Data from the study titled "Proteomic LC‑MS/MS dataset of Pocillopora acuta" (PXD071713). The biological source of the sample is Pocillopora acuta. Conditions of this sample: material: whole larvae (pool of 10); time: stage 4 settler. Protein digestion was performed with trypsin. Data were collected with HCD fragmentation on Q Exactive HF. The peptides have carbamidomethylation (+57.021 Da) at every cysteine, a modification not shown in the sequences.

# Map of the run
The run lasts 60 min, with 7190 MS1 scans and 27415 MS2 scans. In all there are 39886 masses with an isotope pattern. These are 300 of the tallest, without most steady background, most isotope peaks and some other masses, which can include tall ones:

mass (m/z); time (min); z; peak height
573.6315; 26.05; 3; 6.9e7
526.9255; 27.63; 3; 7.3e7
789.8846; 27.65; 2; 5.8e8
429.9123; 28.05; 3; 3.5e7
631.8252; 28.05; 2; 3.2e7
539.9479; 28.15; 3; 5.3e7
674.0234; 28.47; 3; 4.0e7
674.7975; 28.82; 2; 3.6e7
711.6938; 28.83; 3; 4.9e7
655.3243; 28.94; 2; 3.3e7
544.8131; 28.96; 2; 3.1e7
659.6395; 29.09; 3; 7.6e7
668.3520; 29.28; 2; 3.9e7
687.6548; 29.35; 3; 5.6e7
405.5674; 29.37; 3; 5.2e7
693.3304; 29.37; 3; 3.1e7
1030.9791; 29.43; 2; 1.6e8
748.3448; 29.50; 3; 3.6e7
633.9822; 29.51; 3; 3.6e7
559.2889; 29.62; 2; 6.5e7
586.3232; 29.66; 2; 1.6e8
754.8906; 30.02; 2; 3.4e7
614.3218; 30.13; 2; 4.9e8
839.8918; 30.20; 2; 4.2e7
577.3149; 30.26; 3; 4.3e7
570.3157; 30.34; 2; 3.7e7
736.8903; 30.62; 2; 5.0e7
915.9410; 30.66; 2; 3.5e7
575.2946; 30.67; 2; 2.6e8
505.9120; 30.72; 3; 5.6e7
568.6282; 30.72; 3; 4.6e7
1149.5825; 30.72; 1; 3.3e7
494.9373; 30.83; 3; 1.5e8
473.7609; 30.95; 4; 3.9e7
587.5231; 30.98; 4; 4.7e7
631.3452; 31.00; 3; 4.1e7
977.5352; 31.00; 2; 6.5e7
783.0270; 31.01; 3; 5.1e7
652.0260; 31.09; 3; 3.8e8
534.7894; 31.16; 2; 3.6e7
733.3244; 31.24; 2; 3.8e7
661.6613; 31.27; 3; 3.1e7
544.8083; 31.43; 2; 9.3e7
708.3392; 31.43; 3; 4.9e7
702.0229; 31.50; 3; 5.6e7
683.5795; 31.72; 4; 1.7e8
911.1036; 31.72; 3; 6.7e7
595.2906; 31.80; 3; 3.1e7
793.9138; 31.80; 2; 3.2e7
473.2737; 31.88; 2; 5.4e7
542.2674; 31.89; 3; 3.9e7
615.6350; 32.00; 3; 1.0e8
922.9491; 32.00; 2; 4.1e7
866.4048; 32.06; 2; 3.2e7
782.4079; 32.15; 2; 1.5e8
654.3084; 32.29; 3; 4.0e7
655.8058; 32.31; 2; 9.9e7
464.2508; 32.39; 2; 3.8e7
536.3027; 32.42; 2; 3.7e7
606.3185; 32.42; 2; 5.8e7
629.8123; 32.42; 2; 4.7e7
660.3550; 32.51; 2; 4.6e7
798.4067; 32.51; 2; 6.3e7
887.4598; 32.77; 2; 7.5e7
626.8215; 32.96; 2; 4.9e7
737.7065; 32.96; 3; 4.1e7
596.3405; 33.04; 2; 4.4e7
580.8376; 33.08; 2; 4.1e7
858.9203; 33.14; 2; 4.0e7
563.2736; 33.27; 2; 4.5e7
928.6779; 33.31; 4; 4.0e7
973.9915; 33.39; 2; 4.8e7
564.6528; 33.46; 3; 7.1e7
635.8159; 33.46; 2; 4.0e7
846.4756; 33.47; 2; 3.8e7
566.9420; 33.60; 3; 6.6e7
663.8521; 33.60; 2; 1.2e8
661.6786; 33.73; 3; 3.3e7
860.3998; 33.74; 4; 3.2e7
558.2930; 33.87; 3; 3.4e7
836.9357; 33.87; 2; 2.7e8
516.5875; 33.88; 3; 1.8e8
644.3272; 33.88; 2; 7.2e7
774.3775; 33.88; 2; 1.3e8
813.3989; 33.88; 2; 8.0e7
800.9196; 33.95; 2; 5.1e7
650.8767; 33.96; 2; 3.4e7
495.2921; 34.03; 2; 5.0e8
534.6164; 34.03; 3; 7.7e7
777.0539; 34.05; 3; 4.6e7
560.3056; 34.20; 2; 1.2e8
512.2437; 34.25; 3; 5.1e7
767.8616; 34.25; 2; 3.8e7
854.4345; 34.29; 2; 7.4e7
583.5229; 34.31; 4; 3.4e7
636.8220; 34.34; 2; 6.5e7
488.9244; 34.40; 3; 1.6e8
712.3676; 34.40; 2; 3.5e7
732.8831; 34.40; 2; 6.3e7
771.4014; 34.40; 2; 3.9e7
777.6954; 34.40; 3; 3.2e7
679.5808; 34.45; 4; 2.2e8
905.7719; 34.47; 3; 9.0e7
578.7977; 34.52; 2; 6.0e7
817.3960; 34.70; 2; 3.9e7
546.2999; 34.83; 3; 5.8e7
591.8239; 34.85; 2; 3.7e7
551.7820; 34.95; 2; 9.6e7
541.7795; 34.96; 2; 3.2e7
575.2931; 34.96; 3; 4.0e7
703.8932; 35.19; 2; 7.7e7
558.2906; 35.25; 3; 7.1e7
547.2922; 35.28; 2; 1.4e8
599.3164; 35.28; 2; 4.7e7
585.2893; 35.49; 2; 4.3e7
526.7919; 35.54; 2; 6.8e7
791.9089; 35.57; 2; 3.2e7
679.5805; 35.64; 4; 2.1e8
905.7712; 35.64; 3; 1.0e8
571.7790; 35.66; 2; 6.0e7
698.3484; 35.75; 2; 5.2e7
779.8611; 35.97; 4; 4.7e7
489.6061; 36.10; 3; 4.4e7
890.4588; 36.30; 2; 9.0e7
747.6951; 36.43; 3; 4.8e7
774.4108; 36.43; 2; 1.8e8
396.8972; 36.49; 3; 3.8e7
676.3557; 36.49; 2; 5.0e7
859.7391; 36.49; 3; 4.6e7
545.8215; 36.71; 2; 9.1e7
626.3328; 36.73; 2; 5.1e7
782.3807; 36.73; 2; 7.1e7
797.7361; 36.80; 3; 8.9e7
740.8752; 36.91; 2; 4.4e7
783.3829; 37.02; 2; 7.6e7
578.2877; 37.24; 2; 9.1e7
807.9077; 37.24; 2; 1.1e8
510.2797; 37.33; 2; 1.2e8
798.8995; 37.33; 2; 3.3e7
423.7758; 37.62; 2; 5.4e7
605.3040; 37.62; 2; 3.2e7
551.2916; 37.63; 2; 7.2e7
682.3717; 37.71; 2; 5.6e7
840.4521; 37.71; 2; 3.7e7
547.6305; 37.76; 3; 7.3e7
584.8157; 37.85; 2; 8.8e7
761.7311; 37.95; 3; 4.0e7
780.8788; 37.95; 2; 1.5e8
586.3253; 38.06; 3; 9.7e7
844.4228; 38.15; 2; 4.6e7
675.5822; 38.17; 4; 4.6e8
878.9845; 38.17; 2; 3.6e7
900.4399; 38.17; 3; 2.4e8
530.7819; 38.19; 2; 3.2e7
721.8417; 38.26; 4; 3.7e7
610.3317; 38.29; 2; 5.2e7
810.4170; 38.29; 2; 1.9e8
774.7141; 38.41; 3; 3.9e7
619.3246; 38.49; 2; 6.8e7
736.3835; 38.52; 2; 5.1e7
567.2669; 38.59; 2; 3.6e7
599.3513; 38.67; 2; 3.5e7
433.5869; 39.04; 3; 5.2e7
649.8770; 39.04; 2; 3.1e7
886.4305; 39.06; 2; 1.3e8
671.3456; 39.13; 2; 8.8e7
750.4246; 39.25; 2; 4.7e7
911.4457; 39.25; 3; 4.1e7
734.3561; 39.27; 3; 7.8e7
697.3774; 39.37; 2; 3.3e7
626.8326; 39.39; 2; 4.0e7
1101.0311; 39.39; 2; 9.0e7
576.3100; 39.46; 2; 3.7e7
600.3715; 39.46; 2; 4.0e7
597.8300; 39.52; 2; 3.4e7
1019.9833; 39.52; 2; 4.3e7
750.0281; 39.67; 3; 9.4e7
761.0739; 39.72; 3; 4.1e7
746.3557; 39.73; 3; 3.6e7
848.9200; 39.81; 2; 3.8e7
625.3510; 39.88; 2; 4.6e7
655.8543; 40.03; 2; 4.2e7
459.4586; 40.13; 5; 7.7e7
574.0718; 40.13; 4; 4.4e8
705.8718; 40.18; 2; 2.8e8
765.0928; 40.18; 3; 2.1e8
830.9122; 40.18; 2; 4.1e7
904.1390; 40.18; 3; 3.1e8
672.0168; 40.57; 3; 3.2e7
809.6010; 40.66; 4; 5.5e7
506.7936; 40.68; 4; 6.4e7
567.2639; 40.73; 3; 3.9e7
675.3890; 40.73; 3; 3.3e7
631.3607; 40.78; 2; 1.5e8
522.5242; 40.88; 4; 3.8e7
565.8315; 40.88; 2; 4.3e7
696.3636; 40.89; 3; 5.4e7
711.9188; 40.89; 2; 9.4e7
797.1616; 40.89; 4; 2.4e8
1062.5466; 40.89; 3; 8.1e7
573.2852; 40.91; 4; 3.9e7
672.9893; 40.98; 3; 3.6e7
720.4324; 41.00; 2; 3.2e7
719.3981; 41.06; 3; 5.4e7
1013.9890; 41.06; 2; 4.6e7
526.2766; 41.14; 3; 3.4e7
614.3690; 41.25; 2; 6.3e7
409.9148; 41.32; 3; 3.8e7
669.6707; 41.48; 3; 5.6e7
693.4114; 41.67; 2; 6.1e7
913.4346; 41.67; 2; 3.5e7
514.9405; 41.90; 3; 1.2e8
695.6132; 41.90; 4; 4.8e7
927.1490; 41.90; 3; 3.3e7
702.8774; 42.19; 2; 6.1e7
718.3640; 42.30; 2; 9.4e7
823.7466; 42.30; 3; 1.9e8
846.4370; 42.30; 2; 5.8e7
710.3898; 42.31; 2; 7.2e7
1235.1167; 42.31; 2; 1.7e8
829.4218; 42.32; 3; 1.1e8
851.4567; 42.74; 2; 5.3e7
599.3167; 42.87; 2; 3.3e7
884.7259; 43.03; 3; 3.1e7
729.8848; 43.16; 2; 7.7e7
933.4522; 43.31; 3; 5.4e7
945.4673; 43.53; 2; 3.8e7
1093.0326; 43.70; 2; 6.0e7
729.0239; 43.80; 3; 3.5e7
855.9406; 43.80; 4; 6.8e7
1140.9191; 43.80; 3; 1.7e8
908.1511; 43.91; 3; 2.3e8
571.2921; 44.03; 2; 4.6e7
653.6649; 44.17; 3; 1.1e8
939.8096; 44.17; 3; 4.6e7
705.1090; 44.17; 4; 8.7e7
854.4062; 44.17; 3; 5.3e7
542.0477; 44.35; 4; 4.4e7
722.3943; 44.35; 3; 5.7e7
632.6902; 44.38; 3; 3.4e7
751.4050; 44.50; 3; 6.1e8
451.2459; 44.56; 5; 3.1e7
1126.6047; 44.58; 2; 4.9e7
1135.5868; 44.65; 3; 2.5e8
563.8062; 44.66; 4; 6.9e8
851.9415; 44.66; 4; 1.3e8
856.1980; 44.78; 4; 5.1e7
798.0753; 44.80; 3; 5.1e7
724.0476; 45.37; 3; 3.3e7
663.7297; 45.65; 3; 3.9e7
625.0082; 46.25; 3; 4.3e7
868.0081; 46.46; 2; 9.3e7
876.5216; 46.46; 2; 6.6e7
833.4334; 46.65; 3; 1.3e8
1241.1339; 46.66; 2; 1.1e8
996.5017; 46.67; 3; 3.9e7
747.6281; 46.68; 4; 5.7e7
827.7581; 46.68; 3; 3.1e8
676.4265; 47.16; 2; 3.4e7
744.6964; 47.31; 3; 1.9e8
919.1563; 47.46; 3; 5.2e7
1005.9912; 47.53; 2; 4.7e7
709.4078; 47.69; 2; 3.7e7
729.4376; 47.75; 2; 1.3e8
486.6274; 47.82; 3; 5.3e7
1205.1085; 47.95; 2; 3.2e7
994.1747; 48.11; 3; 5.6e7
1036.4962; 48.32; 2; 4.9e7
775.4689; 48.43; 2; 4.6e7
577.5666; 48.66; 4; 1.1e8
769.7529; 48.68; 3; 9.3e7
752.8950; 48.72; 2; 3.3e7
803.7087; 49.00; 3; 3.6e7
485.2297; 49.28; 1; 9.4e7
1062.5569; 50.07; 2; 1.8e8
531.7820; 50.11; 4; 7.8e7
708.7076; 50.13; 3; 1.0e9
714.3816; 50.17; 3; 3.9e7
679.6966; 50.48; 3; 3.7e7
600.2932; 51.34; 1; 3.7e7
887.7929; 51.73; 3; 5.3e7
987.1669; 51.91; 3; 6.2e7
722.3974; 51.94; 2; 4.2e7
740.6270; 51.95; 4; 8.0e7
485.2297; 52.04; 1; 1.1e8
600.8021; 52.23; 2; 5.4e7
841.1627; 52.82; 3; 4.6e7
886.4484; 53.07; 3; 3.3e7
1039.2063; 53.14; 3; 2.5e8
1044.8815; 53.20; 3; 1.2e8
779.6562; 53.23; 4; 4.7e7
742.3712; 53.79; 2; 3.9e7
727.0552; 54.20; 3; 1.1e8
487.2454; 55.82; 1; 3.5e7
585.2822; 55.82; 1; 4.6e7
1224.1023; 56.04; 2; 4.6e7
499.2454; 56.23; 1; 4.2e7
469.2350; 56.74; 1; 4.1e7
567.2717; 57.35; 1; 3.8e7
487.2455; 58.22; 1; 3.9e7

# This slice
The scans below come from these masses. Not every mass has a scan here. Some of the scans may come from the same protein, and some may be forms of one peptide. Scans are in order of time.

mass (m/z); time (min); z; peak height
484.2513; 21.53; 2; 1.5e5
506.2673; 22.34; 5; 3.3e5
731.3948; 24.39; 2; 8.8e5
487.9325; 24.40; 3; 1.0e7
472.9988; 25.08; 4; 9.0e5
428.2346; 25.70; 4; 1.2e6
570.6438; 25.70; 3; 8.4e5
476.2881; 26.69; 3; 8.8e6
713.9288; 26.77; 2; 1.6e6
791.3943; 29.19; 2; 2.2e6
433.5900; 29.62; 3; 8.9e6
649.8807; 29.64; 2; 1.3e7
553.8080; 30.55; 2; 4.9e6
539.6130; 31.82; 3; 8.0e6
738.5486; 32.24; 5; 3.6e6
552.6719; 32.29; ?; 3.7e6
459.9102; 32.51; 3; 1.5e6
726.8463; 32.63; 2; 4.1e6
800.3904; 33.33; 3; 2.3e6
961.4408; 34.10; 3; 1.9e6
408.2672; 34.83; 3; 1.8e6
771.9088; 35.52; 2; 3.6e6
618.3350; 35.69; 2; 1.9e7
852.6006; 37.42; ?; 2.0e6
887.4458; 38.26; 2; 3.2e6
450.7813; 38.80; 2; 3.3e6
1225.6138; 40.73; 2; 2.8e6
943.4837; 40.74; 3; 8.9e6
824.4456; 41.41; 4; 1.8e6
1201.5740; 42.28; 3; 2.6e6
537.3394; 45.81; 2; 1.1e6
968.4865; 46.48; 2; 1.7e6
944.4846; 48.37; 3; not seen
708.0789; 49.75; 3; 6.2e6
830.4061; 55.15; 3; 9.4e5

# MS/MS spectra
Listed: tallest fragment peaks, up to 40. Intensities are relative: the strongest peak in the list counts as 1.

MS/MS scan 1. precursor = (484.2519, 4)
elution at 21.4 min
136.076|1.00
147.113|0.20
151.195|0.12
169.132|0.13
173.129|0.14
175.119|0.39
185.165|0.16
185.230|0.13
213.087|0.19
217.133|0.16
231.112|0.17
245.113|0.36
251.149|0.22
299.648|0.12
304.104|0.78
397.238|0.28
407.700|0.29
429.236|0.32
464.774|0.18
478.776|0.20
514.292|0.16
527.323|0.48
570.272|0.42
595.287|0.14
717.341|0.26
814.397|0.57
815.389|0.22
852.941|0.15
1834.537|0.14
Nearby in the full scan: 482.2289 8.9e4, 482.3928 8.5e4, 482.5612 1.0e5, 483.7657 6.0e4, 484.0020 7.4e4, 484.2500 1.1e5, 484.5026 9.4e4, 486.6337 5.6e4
Annotated peaks: 175.119 -> y1; 570.272 -> y5; 717.341 -> y6; 814.397 -> y7; 407.700 -> y7^2; 429.236 -> b8^2; 478.776 -> b9^2; 136.076 -> Y immonium
Ranked matches:
1) KRPSVAAM(ox)VYPFSGNHR at M+1, probability 90%

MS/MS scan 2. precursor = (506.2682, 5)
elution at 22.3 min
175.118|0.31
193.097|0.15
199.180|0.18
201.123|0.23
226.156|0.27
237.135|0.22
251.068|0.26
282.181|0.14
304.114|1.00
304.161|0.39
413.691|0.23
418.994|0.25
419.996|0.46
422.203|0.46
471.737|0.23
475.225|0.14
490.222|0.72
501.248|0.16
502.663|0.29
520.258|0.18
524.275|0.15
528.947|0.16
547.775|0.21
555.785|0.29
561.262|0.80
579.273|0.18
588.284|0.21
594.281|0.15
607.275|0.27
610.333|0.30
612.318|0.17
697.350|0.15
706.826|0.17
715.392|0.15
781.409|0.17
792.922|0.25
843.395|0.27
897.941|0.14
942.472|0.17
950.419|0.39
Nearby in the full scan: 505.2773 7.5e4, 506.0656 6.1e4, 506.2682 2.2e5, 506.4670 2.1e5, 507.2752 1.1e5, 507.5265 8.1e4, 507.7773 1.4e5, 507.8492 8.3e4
Annotated peaks: 175.118 -> y1; 304.161 -> y2; 490.222 -> y4; 561.262 -> y5; 950.419 -> y8; 588.284 -> y10^2; 792.922 -> y14^2; 528.947 -> y14^3; 607.275 -> b5; 843.395 -> b7; 422.203 -> b7^2; 942.472 -> b8; 471.737 -> b8^2; 520.258 -> b9^2; 555.785 -> b10^2; 612.318 -> b11^2; 579.273 -> y10-18^2; 413.691 -> b7-17^2; 502.663 -> p-17^5; 226.156 -> int KP; 237.135 -> int VH; 282.181 -> int PAL
Ranked matches:
1) KGYEEVHVPALKPKPYEAGEER at M+1, probability 99%

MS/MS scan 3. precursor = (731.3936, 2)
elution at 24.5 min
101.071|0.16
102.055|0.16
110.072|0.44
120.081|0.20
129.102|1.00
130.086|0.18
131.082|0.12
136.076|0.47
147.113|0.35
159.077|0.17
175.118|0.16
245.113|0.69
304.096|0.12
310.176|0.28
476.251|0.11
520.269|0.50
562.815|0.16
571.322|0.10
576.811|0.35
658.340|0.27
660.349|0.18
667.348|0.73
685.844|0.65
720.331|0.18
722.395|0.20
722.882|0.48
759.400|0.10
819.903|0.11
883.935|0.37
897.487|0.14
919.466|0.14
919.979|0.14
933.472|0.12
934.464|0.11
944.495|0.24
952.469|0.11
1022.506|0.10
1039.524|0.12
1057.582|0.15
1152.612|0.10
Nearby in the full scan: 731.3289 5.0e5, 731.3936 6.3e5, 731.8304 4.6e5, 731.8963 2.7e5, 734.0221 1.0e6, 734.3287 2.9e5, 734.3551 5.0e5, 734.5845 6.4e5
Annotated peaks: 147.113 -> y1; 310.176 -> y2; 1039.524 -> b8; 520.269 -> b8^2; 1152.612 -> b9; 576.811 -> b9^2; 658.340 -> b10^2; 129.102 -> y1-18; 130.086 -> y1-17; 1022.506 -> b8-17; 722.395 -> p-18^2; 722.882 -> p-17^2; 102.055 -> E immonium; 136.076 -> Y immonium
Ranked matches:
1) RRESYAIYIYK, probability 90%

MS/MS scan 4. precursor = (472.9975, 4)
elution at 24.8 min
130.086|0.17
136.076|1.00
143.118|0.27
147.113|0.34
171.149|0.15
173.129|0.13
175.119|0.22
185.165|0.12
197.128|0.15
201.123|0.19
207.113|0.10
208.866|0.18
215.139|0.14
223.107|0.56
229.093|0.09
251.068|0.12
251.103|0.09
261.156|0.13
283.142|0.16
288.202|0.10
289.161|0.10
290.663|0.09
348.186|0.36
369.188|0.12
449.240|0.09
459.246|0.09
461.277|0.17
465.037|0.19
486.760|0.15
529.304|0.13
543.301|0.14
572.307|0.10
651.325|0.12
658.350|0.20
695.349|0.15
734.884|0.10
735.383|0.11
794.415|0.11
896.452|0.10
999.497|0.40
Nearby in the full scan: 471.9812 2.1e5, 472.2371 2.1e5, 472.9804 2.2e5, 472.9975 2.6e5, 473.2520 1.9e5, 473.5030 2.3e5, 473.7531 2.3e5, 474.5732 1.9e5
Annotated peaks: 175.119 -> y1; 459.246 -> y3; 999.497 -> y8; 734.884 -> y12^2; 251.103 -> b2; 223.107 -> a2; 136.076 -> Y immonium; 735.383 -> y12^2 isotope
Ranked matches:
1) SYAVNNLKPNTEVHFR, probability 90%

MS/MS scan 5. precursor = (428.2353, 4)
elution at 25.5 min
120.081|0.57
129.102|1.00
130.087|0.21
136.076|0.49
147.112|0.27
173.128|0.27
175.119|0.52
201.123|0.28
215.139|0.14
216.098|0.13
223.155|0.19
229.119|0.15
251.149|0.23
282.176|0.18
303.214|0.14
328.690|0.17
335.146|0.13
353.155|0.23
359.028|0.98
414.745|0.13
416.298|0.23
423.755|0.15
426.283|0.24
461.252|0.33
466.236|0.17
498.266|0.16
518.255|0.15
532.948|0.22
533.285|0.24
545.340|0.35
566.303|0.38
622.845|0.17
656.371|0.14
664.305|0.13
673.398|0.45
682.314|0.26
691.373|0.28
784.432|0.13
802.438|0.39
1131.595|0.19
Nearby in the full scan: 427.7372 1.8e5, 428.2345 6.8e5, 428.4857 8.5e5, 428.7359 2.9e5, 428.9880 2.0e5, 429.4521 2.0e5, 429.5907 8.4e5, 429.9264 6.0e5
Annotated peaks: 175.119 -> y1; 303.214 -> y2; 416.298 -> y3; 545.340 -> y4; 673.398 -> y5; 802.438 -> y6; 1131.595 -> y9; 566.303 -> y9^2; 622.845 -> y10^2; 691.373 -> y11^2; 461.252 -> y11^3; 532.948 -> y13^3; 201.123 -> b2; 466.236 -> b4; 656.371 -> y5-17; 328.690 -> y5-17^2; 784.432 -> y6-18; 173.128 -> a2; 216.098 -> int SQ; 223.155 -> int HI-28; 251.149 -> int HI; 335.146 -> int SQH-18; 353.155 -> int SQH; 533.285 -> y13^3 isotope
Ranked matches:
1) LSQHISEIEQELKR, probability 99%

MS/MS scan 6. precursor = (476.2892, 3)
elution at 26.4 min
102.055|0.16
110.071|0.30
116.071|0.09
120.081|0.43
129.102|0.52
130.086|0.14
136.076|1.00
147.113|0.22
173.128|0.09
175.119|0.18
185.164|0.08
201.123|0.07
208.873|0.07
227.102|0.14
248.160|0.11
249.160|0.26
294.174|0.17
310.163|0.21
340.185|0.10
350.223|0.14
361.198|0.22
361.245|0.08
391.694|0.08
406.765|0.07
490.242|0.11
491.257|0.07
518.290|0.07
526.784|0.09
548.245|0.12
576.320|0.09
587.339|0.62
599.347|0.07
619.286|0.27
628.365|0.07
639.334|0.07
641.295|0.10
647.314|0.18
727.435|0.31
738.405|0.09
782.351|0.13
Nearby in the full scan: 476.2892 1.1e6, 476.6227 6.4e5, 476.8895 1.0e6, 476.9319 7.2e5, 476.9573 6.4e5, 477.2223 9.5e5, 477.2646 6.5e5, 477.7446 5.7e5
Annotated peaks: 147.113 -> y1; 248.160 -> y2; 361.245 -> y3; 587.339 -> y5; 294.174 -> y5^2; 129.102 -> b2^2; 628.365 -> b5; 727.435 -> b6; 130.086 -> y1-17; 116.071 -> y2-17^2; 340.185 -> int IPE; 102.055 -> E immonium
Ranked matches:
1) KKLEEVIPELTK, probability 99%
Probably mixed in: FDREVYEEWR [z=3] - 175.119 -> y1; 361.198 -> y2; 490.242 -> y3; 548.245 -> b4; 619.286 -> y4; 647.314 -> b5; 782.351 -> y5

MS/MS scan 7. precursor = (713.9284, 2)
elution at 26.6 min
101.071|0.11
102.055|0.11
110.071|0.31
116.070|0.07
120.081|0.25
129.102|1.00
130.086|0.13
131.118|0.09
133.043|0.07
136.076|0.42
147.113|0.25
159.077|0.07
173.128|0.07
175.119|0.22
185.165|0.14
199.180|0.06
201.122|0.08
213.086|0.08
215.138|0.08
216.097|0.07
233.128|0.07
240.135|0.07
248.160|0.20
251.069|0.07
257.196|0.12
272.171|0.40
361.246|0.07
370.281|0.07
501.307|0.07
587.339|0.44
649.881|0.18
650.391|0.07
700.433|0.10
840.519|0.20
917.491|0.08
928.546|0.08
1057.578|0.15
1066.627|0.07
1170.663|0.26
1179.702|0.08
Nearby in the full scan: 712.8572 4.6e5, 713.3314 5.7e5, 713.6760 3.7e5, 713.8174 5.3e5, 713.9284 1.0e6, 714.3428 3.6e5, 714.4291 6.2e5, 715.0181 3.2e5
The same neutral mass as scan 6, at another charge and at about the same time. The peaks in common include that scan's y1, y2, y3 and y5.
Annotated peaks: 147.113 -> y1; 248.160 -> y2; 361.246 -> y3; 587.339 -> y5; 1057.578 -> y9; 1170.663 -> y10; 649.881 -> y11^2; 257.196 -> b2; 370.281 -> b3; 840.519 -> b7; 1179.702 -> b10; 129.102 -> y1-18; 130.086 -> y1-17; 102.055 -> E immonium
Ranked matches:
1) KKLEEVIPELTK, probability 99%

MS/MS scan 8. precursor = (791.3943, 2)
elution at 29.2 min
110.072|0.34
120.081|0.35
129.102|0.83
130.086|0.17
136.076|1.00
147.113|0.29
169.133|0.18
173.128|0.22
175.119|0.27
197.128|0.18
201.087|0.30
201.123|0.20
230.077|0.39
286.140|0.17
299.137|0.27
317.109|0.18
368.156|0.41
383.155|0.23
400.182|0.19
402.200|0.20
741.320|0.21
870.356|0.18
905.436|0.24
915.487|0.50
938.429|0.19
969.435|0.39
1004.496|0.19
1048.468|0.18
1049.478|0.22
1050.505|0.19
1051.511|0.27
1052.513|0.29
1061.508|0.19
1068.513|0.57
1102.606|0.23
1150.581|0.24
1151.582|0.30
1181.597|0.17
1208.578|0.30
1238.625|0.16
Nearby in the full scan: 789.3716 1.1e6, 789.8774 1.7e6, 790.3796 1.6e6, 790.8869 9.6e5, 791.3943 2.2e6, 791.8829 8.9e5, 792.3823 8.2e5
Annotated peaks: 147.113 -> y1; 1068.513 -> y9; 1181.597 -> y10; 1238.625 -> y11; 230.077 -> b2; 400.182 -> b4; 129.102 -> y1-18; 130.086 -> y1-17; 1050.505 -> y9-18; 383.155 -> b4-17; 136.076 -> Y immonium; 1051.511 -> y9-18 isotope; 1052.513 -> y9-18 2nd isotope
Ranked matches:
1) DNLGIGELSDYEKK at M+1, probability 90%

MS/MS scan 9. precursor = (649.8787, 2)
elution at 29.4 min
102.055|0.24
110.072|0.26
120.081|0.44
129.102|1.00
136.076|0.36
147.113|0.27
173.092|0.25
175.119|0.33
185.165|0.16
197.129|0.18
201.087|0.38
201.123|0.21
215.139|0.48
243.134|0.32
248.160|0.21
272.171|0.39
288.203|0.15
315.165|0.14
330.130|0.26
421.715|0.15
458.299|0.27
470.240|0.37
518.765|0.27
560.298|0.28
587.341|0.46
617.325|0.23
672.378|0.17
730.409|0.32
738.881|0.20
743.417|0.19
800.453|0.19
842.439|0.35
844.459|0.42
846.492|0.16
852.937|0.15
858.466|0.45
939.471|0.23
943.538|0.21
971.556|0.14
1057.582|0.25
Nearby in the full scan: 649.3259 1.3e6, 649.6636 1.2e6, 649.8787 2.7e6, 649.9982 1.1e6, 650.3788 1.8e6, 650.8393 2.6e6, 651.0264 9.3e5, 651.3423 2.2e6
Relative to scan 7, the neutral mass is about 128.10 Da lighter. Recurring here: scan 7's y1, y2, y5 and y9.
Annotated peaks: 147.113 -> y1; 248.160 -> y2; 587.341 -> y5; 1057.582 -> y9; 129.102 -> y1-18; 102.055 -> E immonium
Ranked matches:
1) KLEEVIPELTK, probability 90%
Probably mixed in: AEEIQIDVVER [z=2] - 175.119 -> y1; 201.087 -> b2; 330.130 -> b3; 617.325 -> y5; 730.409 -> y6; 858.466 -> y7; 971.556 -> y8

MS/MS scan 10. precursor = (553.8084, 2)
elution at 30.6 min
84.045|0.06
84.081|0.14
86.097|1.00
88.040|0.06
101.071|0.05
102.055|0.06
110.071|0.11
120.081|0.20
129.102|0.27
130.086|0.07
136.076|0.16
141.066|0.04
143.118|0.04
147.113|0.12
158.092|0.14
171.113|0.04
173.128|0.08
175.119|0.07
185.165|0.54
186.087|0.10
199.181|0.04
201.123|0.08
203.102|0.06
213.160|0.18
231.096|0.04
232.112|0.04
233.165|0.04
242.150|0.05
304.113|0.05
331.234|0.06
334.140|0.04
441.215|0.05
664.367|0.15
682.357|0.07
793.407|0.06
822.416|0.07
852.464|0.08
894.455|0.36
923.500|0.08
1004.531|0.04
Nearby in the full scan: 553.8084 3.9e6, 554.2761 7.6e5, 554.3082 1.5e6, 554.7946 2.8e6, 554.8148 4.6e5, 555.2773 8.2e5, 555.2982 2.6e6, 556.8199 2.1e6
Annotated peaks: 147.113 -> y1; 331.234 -> y3; 664.367 -> y6; 793.407 -> y7; 894.455 -> y8; 213.160 -> b2; 129.102 -> y1-18; 130.086 -> y1-17; 201.123 -> y2-17; 185.165 -> a2; 203.102 -> int TE-28; 231.096 -> int TE; 334.140 -> int EGF; 84.045 -> E-18 immonium; 84.081 -> K-17 immonium; 86.097 -> L/I immonium; 102.055 -> E immonium; 120.081 -> F immonium
Ranked matches:
1) LVTEGFELAK, probability 99%
Probably mixed in: NAAGIIQYMK [z=2] - 186.087 -> b2; 441.215 -> y3; 682.357 -> y5; 852.464 -> y7; 923.500 -> y8

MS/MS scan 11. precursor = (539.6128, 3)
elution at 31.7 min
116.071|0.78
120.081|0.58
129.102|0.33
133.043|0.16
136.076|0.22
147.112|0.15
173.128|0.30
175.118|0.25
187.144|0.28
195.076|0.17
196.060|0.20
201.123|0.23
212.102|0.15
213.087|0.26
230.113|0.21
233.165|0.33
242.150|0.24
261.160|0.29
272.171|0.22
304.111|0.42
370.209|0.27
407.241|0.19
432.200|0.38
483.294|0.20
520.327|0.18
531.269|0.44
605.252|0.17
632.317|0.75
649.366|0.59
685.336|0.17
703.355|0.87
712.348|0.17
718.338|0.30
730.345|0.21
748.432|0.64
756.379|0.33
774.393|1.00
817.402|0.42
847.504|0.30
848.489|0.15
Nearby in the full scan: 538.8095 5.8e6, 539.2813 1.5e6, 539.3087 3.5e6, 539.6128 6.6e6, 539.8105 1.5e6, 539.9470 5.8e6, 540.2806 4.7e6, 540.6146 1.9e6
Annotated peaks: 147.112 -> y1; 649.366 -> b6; 129.102 -> y1-18; 136.076 -> Y immonium
Ranked matches:
1) NVPLQPGEAVYTGSGK, probability 60%
Probably mixed in: HIGVIEVVNP [z=2] - 116.071 -> y1; 230.113 -> y2; 407.241 -> b4; 520.327 -> b5; 748.432 -> b7; 847.504 -> b8

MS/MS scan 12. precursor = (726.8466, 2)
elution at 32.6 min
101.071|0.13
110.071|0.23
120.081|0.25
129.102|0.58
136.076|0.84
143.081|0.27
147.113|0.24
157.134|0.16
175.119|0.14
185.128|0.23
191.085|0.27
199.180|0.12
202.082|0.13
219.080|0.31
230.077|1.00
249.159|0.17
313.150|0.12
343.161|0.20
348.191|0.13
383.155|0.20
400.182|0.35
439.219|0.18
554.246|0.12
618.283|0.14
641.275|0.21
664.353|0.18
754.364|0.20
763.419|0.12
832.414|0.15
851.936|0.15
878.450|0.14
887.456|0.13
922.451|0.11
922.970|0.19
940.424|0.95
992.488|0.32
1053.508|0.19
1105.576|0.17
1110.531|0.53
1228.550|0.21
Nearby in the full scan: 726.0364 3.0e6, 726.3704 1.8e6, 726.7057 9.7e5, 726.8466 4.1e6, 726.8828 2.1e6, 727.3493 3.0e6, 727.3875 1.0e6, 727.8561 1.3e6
Annotated peaks: 147.113 -> y1; 439.219 -> y3; 554.246 -> y4; 641.275 -> y5; 754.364 -> y6; 940.424 -> y8; 1053.508 -> y9; 1110.531 -> y10; 230.077 -> b2; 343.161 -> b3; 400.182 -> b4; 129.102 -> y1-18; 383.155 -> b4-17; 202.082 -> a2; 136.076 -> Y immonium
Ranked matches:
1) DNLGIGELSDYEK, probability 99%

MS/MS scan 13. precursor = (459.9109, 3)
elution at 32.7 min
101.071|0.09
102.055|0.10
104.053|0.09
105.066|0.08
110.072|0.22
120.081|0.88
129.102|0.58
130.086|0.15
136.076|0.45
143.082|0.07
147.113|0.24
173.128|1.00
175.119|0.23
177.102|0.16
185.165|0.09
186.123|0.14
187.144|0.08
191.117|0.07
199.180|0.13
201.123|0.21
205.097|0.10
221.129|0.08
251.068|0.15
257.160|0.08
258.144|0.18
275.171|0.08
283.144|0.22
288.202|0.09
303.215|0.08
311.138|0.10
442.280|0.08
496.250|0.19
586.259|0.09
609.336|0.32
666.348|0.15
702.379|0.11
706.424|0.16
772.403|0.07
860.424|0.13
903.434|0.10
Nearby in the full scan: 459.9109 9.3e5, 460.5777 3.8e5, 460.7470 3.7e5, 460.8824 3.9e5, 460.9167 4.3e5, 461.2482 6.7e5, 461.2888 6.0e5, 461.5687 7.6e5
Annotated peaks: 147.113 -> y1; 275.171 -> y2; 666.348 -> y5; 860.424 -> y7; 201.123 -> b2; 258.144 -> b3; 129.102 -> y1-18; 130.086 -> y1-17; 257.160 -> y2-18; 173.128 -> a2; 177.102 -> int GF-28; 205.097 -> int GF; 101.071 -> Q immonium; 110.072 -> H immonium; 120.081 -> F immonium; 136.076 -> Y immonium
Ranked matches:
1) SIGFIGHYLDQK, probability 99%

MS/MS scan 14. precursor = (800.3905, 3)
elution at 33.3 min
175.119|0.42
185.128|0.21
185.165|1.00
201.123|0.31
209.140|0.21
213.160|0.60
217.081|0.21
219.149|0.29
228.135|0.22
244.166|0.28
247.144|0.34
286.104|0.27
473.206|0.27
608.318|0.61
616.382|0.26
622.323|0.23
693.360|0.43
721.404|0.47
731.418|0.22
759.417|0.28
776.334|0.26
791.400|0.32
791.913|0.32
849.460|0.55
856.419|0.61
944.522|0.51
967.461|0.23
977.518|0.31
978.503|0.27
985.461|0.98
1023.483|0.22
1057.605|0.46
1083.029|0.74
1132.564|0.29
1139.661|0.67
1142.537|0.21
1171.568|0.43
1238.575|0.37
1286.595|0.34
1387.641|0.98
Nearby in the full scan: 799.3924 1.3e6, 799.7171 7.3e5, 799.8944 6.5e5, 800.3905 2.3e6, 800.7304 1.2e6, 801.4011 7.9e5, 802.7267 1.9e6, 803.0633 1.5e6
Annotated peaks: 175.119 -> y1; 608.318 -> y5; 721.404 -> y6; 849.460 -> y7; 977.518 -> y8; 1142.537 -> y20^2; 228.135 -> b3
Ranked matches:
1) IGGEDTNITFEDQQQINTFAR at M+2, probability 85%

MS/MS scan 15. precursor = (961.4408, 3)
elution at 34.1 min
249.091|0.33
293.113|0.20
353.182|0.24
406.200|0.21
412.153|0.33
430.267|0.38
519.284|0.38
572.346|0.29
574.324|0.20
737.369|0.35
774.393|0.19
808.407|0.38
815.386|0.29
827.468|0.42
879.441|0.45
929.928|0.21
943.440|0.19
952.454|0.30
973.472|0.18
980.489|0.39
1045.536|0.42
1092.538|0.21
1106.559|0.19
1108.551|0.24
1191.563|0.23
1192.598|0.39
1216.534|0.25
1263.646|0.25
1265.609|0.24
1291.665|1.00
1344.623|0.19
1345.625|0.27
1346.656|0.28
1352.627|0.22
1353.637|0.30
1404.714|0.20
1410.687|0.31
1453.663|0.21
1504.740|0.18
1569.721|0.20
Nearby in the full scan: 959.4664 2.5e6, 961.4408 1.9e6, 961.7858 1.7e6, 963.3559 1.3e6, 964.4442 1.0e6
Annotated peaks: 430.267 -> y4; 574.324 -> y6; 827.468 -> y9; 1045.536 -> y11; 1192.598 -> y12; 1263.646 -> y13; 1410.687 -> y14; 952.454 -> y18-17^2; 412.153 -> int TM(ox)Y
Ranked matches:
1) FPGCMRGRTM(ox)YVM(ox)AFSMGPVGSPVSK, probability 50%
2) FPGCM(ox)RGRTMYVM(ox)AFSMGPVGSPVSK, probability 30%
3) FPGCM(ox)RGRTM(ox)YVMAFSMGPVGSPVSK, probability 10%
The site of the modification is ambiguous.

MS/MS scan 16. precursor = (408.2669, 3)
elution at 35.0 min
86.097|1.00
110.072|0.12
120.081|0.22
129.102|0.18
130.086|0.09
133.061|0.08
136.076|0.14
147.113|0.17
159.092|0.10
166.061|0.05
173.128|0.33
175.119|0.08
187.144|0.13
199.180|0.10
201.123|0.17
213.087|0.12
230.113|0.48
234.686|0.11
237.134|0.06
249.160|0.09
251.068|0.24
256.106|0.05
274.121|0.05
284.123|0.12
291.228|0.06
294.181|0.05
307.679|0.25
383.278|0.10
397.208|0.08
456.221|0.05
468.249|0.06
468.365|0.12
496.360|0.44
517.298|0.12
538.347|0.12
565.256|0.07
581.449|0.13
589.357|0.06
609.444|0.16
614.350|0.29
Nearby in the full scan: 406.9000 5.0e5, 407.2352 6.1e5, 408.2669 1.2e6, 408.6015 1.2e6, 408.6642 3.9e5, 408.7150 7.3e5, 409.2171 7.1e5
Annotated peaks: 147.113 -> y1; 517.298 -> y5; 614.350 -> y6; 307.679 -> y6^2; 383.278 -> b3; 496.360 -> b4; 609.444 -> b5; 129.102 -> y1-18; 130.086 -> y1-17; 201.123 -> y2-17; 468.365 -> a4; 581.449 -> a5; 284.123 -> int PGE; 397.208 -> int LPGE; 468.249 -> int PGELA; 86.097 -> L/I immonium
Ranked matches:
1) IRLLLPGELAK, probability 99%

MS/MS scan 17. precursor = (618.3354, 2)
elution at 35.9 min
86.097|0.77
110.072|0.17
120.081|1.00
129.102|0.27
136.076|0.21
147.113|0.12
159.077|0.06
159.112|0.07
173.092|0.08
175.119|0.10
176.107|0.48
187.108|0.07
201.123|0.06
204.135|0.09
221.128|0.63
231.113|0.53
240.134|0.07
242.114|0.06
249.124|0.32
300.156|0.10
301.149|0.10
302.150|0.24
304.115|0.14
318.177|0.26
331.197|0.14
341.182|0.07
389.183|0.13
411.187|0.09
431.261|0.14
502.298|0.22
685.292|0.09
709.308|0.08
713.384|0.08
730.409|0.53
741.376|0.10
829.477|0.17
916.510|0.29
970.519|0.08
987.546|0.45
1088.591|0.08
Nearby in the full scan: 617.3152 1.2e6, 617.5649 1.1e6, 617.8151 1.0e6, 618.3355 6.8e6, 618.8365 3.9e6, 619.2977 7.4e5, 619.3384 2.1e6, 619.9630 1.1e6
Annotated peaks: 147.113 -> y1; 204.135 -> y2; 318.177 -> y3; 431.261 -> y4; 502.298 -> y5; 730.409 -> y7; 829.477 -> y8; 916.510 -> y9; 987.546 -> y10; 1088.591 -> y11; 249.124 -> b2; 129.102 -> y1-18; 187.108 -> y2-17; 301.149 -> y3-17; 713.384 -> y7-17; 970.519 -> y10-17; 231.113 -> b2-18; 302.150 -> b3-18; 389.183 -> b4-18; 221.128 -> a2; 159.077 -> int AS; 173.092 -> int TA; 300.156 -> int LDA; 86.097 -> L/I immonium; 120.081 -> F immonium
Ranked matches:
1) FTASVLDALNGK, probability 99%

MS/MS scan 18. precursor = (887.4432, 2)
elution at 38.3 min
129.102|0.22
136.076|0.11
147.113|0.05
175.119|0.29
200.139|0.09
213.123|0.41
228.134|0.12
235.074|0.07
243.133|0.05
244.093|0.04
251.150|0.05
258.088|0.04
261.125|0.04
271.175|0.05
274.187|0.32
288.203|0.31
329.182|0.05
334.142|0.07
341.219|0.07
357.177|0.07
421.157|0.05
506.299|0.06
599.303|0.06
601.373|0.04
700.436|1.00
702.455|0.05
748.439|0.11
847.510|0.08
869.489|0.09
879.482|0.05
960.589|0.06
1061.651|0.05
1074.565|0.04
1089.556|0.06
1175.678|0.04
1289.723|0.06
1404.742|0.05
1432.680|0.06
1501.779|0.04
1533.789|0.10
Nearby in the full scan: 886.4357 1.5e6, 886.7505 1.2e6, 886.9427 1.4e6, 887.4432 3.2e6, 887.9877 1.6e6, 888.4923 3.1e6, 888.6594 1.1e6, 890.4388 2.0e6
Annotated peaks: 147.113 -> y1; 506.299 -> y4; 1089.556 -> y10; 1432.680 -> y13; 228.134 -> b2; 341.219 -> b3; 129.102 -> y1-18; 200.139 -> a2; 136.076 -> Y immonium
Ranked matches:
1) NLIPMDPNGLSDPYVK at M+1, probability 45%

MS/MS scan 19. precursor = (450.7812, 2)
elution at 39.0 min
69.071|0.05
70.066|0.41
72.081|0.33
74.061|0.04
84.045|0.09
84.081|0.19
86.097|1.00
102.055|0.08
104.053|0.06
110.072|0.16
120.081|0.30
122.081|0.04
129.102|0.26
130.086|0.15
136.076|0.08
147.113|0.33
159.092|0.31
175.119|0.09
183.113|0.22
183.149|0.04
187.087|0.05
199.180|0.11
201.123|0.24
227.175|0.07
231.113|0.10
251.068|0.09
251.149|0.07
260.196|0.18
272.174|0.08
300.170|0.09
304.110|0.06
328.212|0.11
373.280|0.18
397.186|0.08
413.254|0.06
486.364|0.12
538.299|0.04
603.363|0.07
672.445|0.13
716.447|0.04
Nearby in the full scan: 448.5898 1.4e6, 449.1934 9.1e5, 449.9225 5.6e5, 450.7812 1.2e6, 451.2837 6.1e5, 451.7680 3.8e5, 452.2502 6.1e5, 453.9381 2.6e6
Annotated peaks: 147.113 -> y1; 260.196 -> y2; 373.280 -> y3; 486.364 -> y4; 672.445 -> y5; 129.102 -> y1-18; 130.086 -> y1-17; 328.212 -> y5-17^2; 397.186 -> b3-18; 102.055 -> a1; 201.123 -> a2; 199.180 -> int IL-28; 227.175 -> int IL; 272.174 -> int WI-28; 300.170 -> int WI; 413.254 -> int WIL; 72.081 -> V immonium; 84.045 -> E-18 immonium; 84.081 -> K-17 immonium; 86.097 -> L/I immonium; 159.092 -> W immonium
Ranked matches:
1) EVWILIK, probability 95%

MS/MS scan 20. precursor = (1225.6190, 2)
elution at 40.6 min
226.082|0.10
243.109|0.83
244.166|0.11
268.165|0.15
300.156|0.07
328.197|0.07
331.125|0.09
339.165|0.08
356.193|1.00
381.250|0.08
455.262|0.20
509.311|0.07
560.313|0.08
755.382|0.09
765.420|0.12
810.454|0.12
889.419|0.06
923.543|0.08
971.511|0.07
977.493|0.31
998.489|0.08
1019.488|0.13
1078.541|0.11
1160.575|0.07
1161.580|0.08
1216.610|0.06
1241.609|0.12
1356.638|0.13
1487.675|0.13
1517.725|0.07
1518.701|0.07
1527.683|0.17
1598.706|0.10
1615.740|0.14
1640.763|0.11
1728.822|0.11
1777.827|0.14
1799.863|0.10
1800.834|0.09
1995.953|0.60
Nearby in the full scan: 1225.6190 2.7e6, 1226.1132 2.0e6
Annotated peaks: 1527.683 -> y13; 1640.763 -> y14; 1777.827 -> y15; 889.419 -> y15^2; 1019.488 -> y17^2; 300.156 -> b3; 560.313 -> b5; 810.454 -> b7; 923.543 -> b8; 1216.610 -> p-18^2
Ranked matches:
1) IGEIFIHLSSEETQEYLENAK, probability 90%
Probably mixed in: NQLVPVAIQMDYTPDSAVYTPK [z=2] - 243.109 -> b2; 244.166 -> y2; 356.193 -> b3; 455.262 -> b4; 765.420 -> y7; 977.493 -> y9; 1078.541 -> y10; 1241.609 -> y11; 1356.638 -> y12; 1487.675 -> y13; 1615.740 -> y14; 1728.822 -> y15; 1799.863 -> y16

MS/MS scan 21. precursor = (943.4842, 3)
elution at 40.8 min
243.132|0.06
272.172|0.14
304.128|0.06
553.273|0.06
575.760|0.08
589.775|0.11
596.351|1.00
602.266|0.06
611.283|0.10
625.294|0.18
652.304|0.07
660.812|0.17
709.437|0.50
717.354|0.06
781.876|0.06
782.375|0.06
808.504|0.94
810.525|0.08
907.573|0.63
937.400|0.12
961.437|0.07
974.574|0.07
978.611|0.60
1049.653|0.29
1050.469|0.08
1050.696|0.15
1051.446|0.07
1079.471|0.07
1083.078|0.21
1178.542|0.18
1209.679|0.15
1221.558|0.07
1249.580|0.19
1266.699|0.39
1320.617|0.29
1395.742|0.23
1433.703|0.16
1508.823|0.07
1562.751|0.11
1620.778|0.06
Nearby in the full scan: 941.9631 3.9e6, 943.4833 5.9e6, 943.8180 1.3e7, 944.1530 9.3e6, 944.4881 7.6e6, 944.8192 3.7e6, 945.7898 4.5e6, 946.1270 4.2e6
Annotated peaks: 272.172 -> y2; 596.351 -> y6; 709.437 -> y7; 808.504 -> y8; 907.573 -> y9; 978.611 -> y10; 1049.653 -> y11; 1209.679 -> y12; 1266.699 -> y13; 1395.742 -> y14; 1508.823 -> y15; 553.273 -> b5; 937.400 -> b9; 1178.542 -> b11; 589.775 -> b11^2; 1249.580 -> b12; 625.294 -> b12^2; 1320.617 -> b13; 660.812 -> b13^2; 1433.703 -> b14; 717.354 -> b14^2; 1562.751 -> b15; 781.876 -> b15^2; 961.437 -> b19^2; 652.304 -> b13-17^2; 243.132 -> int LE; 782.375 -> b15^2 isotope
Ranked matches:
1) VTSHQGPDDLQAALEGCAAVVIPAGVPR, probability 99%

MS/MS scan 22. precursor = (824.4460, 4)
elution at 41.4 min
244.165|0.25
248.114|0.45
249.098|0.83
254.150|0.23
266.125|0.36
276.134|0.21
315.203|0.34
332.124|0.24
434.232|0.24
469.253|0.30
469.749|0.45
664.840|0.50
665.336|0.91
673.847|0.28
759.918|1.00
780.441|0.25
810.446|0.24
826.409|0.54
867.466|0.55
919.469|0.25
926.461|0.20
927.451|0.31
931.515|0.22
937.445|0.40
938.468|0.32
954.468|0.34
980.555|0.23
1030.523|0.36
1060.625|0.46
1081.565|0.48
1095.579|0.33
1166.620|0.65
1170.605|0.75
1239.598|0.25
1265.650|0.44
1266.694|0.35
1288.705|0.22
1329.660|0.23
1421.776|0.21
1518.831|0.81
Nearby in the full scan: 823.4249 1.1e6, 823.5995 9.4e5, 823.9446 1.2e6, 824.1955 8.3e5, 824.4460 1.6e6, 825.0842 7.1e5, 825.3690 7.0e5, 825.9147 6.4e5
Annotated peaks: 315.203 -> y3; 780.441 -> y7; 867.466 -> y8; 980.555 -> y9; 1095.579 -> y10; 1166.620 -> y11; 1421.776 -> y14; 1518.831 -> y15; 759.918 -> y15^2; 810.446 -> y16^2; 266.125 -> b2; 673.847 -> b12^2; 248.114 -> b2-18; 249.098 -> b2-17; 469.253 -> b9-18^2; 469.749 -> b9-17^2; 1329.660 -> b12-17; 664.840 -> b12-18^2; 665.336 -> b12-17^2; 254.150 -> int PGV
Ranked matches:
1) QHPAISHLALYDIVNTPGVVADISHINTPAK at M+3, probability 85%

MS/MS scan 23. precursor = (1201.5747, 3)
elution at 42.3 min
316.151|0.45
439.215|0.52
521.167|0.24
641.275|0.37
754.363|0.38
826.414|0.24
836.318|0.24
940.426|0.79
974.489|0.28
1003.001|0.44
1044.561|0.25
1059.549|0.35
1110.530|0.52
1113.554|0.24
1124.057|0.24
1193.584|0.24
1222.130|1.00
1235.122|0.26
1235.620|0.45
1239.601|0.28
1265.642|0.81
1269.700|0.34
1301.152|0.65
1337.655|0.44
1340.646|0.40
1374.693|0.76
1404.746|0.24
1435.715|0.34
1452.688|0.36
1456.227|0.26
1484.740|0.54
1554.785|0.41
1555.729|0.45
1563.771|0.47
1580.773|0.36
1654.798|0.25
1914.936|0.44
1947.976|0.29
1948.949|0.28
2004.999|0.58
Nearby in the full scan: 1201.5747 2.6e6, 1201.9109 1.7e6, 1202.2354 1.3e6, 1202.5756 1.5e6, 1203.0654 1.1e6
Annotated peaks: 439.215 -> y3; 641.275 -> y5; 754.363 -> y6; 940.426 -> y8; 1110.530 -> y10; 1337.655 -> y12; 1452.688 -> y13; 1580.773 -> y14; 1947.976 -> y18; 974.489 -> y18^2; 2004.999 -> y19; 1003.001 -> y19^2; 1059.549 -> y20^2; 1124.057 -> y21^2; 1222.130 -> y23^2; 1265.642 -> y24^2; 1301.152 -> y25^2; 1374.693 -> y26^2; 1456.227 -> y27^2; 1484.740 -> y28^2; 1563.771 -> y30^2; 316.151 -> b3; 1554.785 -> y30-18^2; 836.318 -> b8-18; 1654.798 -> b32-18^2
Ranked matches:
1) SDICGTGYFASPVELGPNGVKDNLGIGELSDYEK at M+1, probability 99%

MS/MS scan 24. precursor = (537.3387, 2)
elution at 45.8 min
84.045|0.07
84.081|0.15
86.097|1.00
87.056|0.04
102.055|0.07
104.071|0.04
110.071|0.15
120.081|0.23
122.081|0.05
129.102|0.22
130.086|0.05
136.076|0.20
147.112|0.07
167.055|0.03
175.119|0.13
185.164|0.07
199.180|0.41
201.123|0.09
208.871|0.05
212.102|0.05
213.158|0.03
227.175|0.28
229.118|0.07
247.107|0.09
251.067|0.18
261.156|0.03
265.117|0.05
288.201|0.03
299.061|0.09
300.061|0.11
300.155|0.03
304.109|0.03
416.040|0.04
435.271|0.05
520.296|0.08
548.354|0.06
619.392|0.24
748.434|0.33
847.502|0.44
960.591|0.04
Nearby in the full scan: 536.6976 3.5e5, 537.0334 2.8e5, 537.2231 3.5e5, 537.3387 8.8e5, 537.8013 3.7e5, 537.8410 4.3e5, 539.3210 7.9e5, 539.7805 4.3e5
Annotated peaks: 175.119 -> y1; 288.201 -> y2; 435.271 -> y3; 548.354 -> y4; 619.392 -> y5; 748.434 -> y6; 847.502 -> y7; 960.591 -> y8; 227.175 -> b2; 199.180 -> a2; 185.164 -> int LV-28; 201.123 -> int VE-28; 213.158 -> int LV; 229.118 -> int VE; 300.155 -> int VEA; 84.045 -> E-18 immonium; 86.097 -> L/I immonium; 102.055 -> E immonium; 120.081 -> F immonium
Ranked matches:
1) LLVEALFIR, probability 99%

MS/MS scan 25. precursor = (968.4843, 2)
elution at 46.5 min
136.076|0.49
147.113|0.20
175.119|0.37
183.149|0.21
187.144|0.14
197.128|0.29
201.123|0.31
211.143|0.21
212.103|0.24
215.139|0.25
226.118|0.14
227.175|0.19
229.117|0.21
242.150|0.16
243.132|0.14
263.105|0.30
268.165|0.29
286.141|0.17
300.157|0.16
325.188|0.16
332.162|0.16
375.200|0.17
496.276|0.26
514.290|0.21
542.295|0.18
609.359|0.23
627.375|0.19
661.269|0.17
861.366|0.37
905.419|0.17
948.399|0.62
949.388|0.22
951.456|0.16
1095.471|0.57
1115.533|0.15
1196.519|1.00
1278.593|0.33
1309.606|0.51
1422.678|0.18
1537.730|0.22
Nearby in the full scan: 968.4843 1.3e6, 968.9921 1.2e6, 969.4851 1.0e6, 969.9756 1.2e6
Annotated peaks: 175.119 -> y1; 375.200 -> y3; 861.366 -> y8; 948.399 -> y9; 1095.471 -> y10; 1196.519 -> y11; 1309.606 -> y12; 1422.678 -> y13; 1537.730 -> y14; 215.139 -> b2; 514.290 -> b5; 627.375 -> b6; 197.128 -> b2-18; 268.165 -> b3-18; 496.276 -> b5-18; 609.359 -> b6-18; 187.144 -> a2; 201.123 -> int LD-28; 227.175 -> int LL; 229.117 -> int LD; 300.157 -> int ALD
Ranked matches:
1) LTALDLLTFSGAENDAER, probability 99%

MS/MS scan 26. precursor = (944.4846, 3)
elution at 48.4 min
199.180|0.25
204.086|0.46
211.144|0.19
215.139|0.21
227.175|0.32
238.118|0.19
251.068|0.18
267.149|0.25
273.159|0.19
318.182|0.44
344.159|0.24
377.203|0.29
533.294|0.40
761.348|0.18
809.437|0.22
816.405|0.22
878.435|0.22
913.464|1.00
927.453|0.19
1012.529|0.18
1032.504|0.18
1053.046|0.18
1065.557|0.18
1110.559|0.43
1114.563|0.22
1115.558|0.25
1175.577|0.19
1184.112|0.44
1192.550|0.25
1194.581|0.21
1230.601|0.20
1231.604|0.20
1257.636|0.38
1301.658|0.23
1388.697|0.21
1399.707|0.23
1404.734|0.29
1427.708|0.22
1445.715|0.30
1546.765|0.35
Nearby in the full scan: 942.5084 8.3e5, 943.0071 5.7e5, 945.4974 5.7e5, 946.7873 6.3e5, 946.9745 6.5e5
Annotated peaks: 377.203 -> y3; 533.294 -> y5; 267.149 -> y5^2; 809.437 -> y7; 1065.557 -> y9; 1194.581 -> y10; 1404.734 -> y12; 1053.046 -> y18^2; 1110.559 -> y19^2; 1184.112 -> y20^2; 1257.636 -> y21^2; 318.182 -> b3; 1231.604 -> b10; 1427.708 -> b12; 1175.577 -> y20-17^2; 1399.707 -> a12
Ranked matches:
1) GLFFFDNSFRPVPLEQQYIGVTEK, probability 90%

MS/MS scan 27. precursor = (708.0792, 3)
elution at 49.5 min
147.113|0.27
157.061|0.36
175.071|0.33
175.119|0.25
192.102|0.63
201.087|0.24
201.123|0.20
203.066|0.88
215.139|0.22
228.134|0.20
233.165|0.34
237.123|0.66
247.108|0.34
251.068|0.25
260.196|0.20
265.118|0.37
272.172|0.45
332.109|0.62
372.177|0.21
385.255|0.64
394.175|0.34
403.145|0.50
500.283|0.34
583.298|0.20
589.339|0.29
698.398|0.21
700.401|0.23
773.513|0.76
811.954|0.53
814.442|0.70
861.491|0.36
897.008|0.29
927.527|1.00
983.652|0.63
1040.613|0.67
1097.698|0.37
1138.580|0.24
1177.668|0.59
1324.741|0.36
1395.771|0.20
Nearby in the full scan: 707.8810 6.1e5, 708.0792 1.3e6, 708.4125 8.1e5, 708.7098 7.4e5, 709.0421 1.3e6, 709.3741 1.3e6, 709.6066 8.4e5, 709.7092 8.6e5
Annotated peaks: 147.113 -> y1; 260.196 -> y2; 773.513 -> y7; 983.652 -> y9; 1097.698 -> y10; 265.118 -> b2; 1138.580 -> b9; 247.108 -> b2-18; 394.175 -> b3-18; 237.123 -> a2; 372.177 -> int IEE
Ranked matches:
1) YTFIEELKNPLSVTILIK at M+1, probability 90%

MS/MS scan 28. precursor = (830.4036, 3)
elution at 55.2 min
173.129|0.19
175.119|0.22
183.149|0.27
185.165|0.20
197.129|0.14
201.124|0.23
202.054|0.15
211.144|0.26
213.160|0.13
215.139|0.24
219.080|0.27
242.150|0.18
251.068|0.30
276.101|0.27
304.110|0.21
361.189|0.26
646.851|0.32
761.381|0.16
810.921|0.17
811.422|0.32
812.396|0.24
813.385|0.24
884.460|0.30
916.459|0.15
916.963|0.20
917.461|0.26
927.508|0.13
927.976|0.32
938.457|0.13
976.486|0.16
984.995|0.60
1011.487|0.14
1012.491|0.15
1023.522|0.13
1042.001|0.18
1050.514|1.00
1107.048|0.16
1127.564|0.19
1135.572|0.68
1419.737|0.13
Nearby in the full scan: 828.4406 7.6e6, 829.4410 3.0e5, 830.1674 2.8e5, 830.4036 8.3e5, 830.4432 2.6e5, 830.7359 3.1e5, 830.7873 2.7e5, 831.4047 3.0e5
Annotated peaks: 175.119 -> y1; 646.851 -> y11^2; 761.381 -> y13^2; 810.921 -> y14^2; 884.460 -> y15^2; 927.976 -> y16^2; 984.995 -> y17^2; 1050.514 -> y18^2; 1107.048 -> y19^2; 1135.572 -> y20^2; 219.080 -> b2; 276.101 -> b3; 976.486 -> y17-17^2; 1042.001 -> y18-17^2; 361.189 -> int FVN; 811.422 -> y14^2 isotope
Ranked matches:
1) AM(ox)GIMNSFVNDIFERIATEASR at M+1, probability 90%

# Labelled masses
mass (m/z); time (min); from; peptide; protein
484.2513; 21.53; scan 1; KRPSVAAM(ox)VYPFSGNHR at M+1; ATP-citrate synthase (A0A3M6TEK6)
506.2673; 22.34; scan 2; KGYEEVHVPALKPKPYEAGEER at M+1; U5 small nuclear ribonucleoprotein 200 kDa helicase (A0AAU9X7Z4)
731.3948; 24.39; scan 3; RRESYAIYIYK; Histone H4 (A0AAU9X4D2)
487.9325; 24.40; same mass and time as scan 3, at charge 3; RRESYAIYIYK; Histone H4 (A0AAU9X4D2)
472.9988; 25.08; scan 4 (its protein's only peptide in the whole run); SYAVNNLKPNTEVHFR; G-protein coupled receptors family 2 profile 2 domain-containing protein (A0A3M6T7Q3) (rests on one peptide)
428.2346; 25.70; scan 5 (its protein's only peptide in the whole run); LSQHISEIEQELKR; RH1 domain-containing protein (A0A3M6TJH6) (rests on one peptide)
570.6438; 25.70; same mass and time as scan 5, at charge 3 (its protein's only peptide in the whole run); LSQHISEIEQELKR; RH1 domain-containing protein (A0A3M6TJH6) (rests on one peptide)
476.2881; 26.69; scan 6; KKLEEVIPELTK; Malate dehydrogenase (A0A3M6UR55)
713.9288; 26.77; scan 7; KKLEEVIPELTK; Malate dehydrogenase (A0A3M6UR55)
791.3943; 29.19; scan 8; DNLGIGELSDYEKK at M+1; Malate dehydrogenase (A0A3M6UR55)
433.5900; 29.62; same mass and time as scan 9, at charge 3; KLEEVIPELTK; Malate dehydrogenase (A0A3M6UR55)
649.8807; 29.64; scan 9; KLEEVIPELTK; Malate dehydrogenase (A0A3M6UR55)
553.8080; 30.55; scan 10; LVTEGFELAK; T-complex protein 1 subunit zeta (A0A3M6UKR2)
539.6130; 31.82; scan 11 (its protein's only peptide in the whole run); NVPLQPGEAVYTGSGK (uncertain); RING-type E3 ubiquitin transferase (A0A3M6TRV7), if the peptide is right (rests on one peptide)
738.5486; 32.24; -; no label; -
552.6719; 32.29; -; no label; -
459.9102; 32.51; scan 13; SIGFIGHYLDQK; ATP-citrate synthase (A0A3M6TEK6)
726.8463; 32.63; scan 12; DNLGIGELSDYEK; Malate dehydrogenase (A0A3M6UR55)
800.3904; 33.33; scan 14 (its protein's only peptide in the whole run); IGGEDTNITFEDQQQINTFAR at M+2; Prefoldin subunit 4 (A0AAU9VLQ5) (rests on one peptide)
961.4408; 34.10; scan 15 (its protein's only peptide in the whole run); FPGCMRGRTM(ox)YVM(ox)AFSMGPVGSPVSK (site uncertain); phosphoenolpyruvate carboxykinase (GTP) (A0A3M6UUF7) (rests on one peptide)
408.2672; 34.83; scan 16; IRLLLPGELAK; Histone H4 (A0AAU9X4D2)
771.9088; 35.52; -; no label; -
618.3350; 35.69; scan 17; FTASVLDALNGK; a variant or close relative of Malate dehydrogenase (A0A3M6UR55)
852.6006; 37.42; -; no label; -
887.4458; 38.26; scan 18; NLIPMDPNGLSDPYVK at M+1 (only a guess); -
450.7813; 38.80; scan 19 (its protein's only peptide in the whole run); EVWILIK; Calpain 9 (A0AAU9Y0C7) (rests on one peptide)
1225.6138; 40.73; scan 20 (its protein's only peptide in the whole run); IGEIFIHLSSEETQEYLENAK; Prefoldin subunit 4 (A0AAU9VLQ5) (rests on one peptide)
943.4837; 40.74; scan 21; VTSHQGPDDLQAALEGCAAVVIPAGVPR; Malate dehydrogenase (A0A3M6UR55)
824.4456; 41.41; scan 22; QHPAISHLALYDIVNTPGVVADISHINTPAK at M+3; Malate dehydrogenase (A0A3M6UR55)
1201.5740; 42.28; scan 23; SDICGTGYFASPVELGPNGVKDNLGIGELSDYEK at M+1; Malate dehydrogenase (A0A3M6UR55)
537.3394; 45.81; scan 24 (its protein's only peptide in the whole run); LLVEALFIR; AMP deaminase (A0A3M6TEZ4) (rests on one peptide)
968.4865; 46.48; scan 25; LTALDLLTFSGAENDAER; U5 small nuclear ribonucleoprotein 200 kDa helicase (A0AAU9X7Z4)
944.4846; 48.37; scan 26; GLFFFDNSFRPVPLEQQYIGVTEK; U5 small nuclear ribonucleoprotein 200 kDa helicase (A0AAU9X7Z4)
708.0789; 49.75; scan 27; YTFIEELKNPLSVTILIK at M+1; T-complex protein 1 subunit zeta (A0A3M6UKR2)
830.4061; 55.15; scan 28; AM(ox)GIMNSFVNDIFERIATEASR at M+1; Histone H4 (A0AAU9X4D2)

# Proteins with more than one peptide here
- Scans 1 and 13: 2 peptides of ATP-citrate synthase (pdam_00016812, A0A3M6TEK6, Pocillopora damicornis). These scans cover residues 514-530 and 1058-1069 of its 1100 residues.
- Scans 2, 25 and 26: 3 peptides of U5 small nuclear ribonucleoprotein 200 kDa helicase (PMEA_00018922, A0AAU9X7Z4, Pocillopora meandrina). These scans cover residues 434-455, 730-753 and 1629-1646 of its 2202 residues.
- Scans 3, 16 and 28: 3 peptides of Histone H4 (PMEA_00017665, A0AAU9X4D2, Pocillopora meandrina). These scans cover residues 288-298, 313-334 and 353-363 of its 380 residues.
- Scans 6, 7, 8, 9, 12, 17, 21, 22 and 23: 8 peptides of Malate dehydrogenase (pdam_00012092, A0A3M6UR55, Pocillopora damicornis) or of its close relatives.
- Scans 10 and 27: 2 peptides of T-complex protein 1 subunit zeta (pdam_00016931, A0A3M6UKR2, Pocillopora damicornis). These scans cover residues 118-127 and 360-377 of its 519 residues.
- Scans 14 and 20: 2 peptides of Prefoldin subunit 4 (PMEA_00000960, A0AAU9VLQ5, Pocillopora meandrina). These scans cover residues 13-33 and 90-110 of its 153 residues.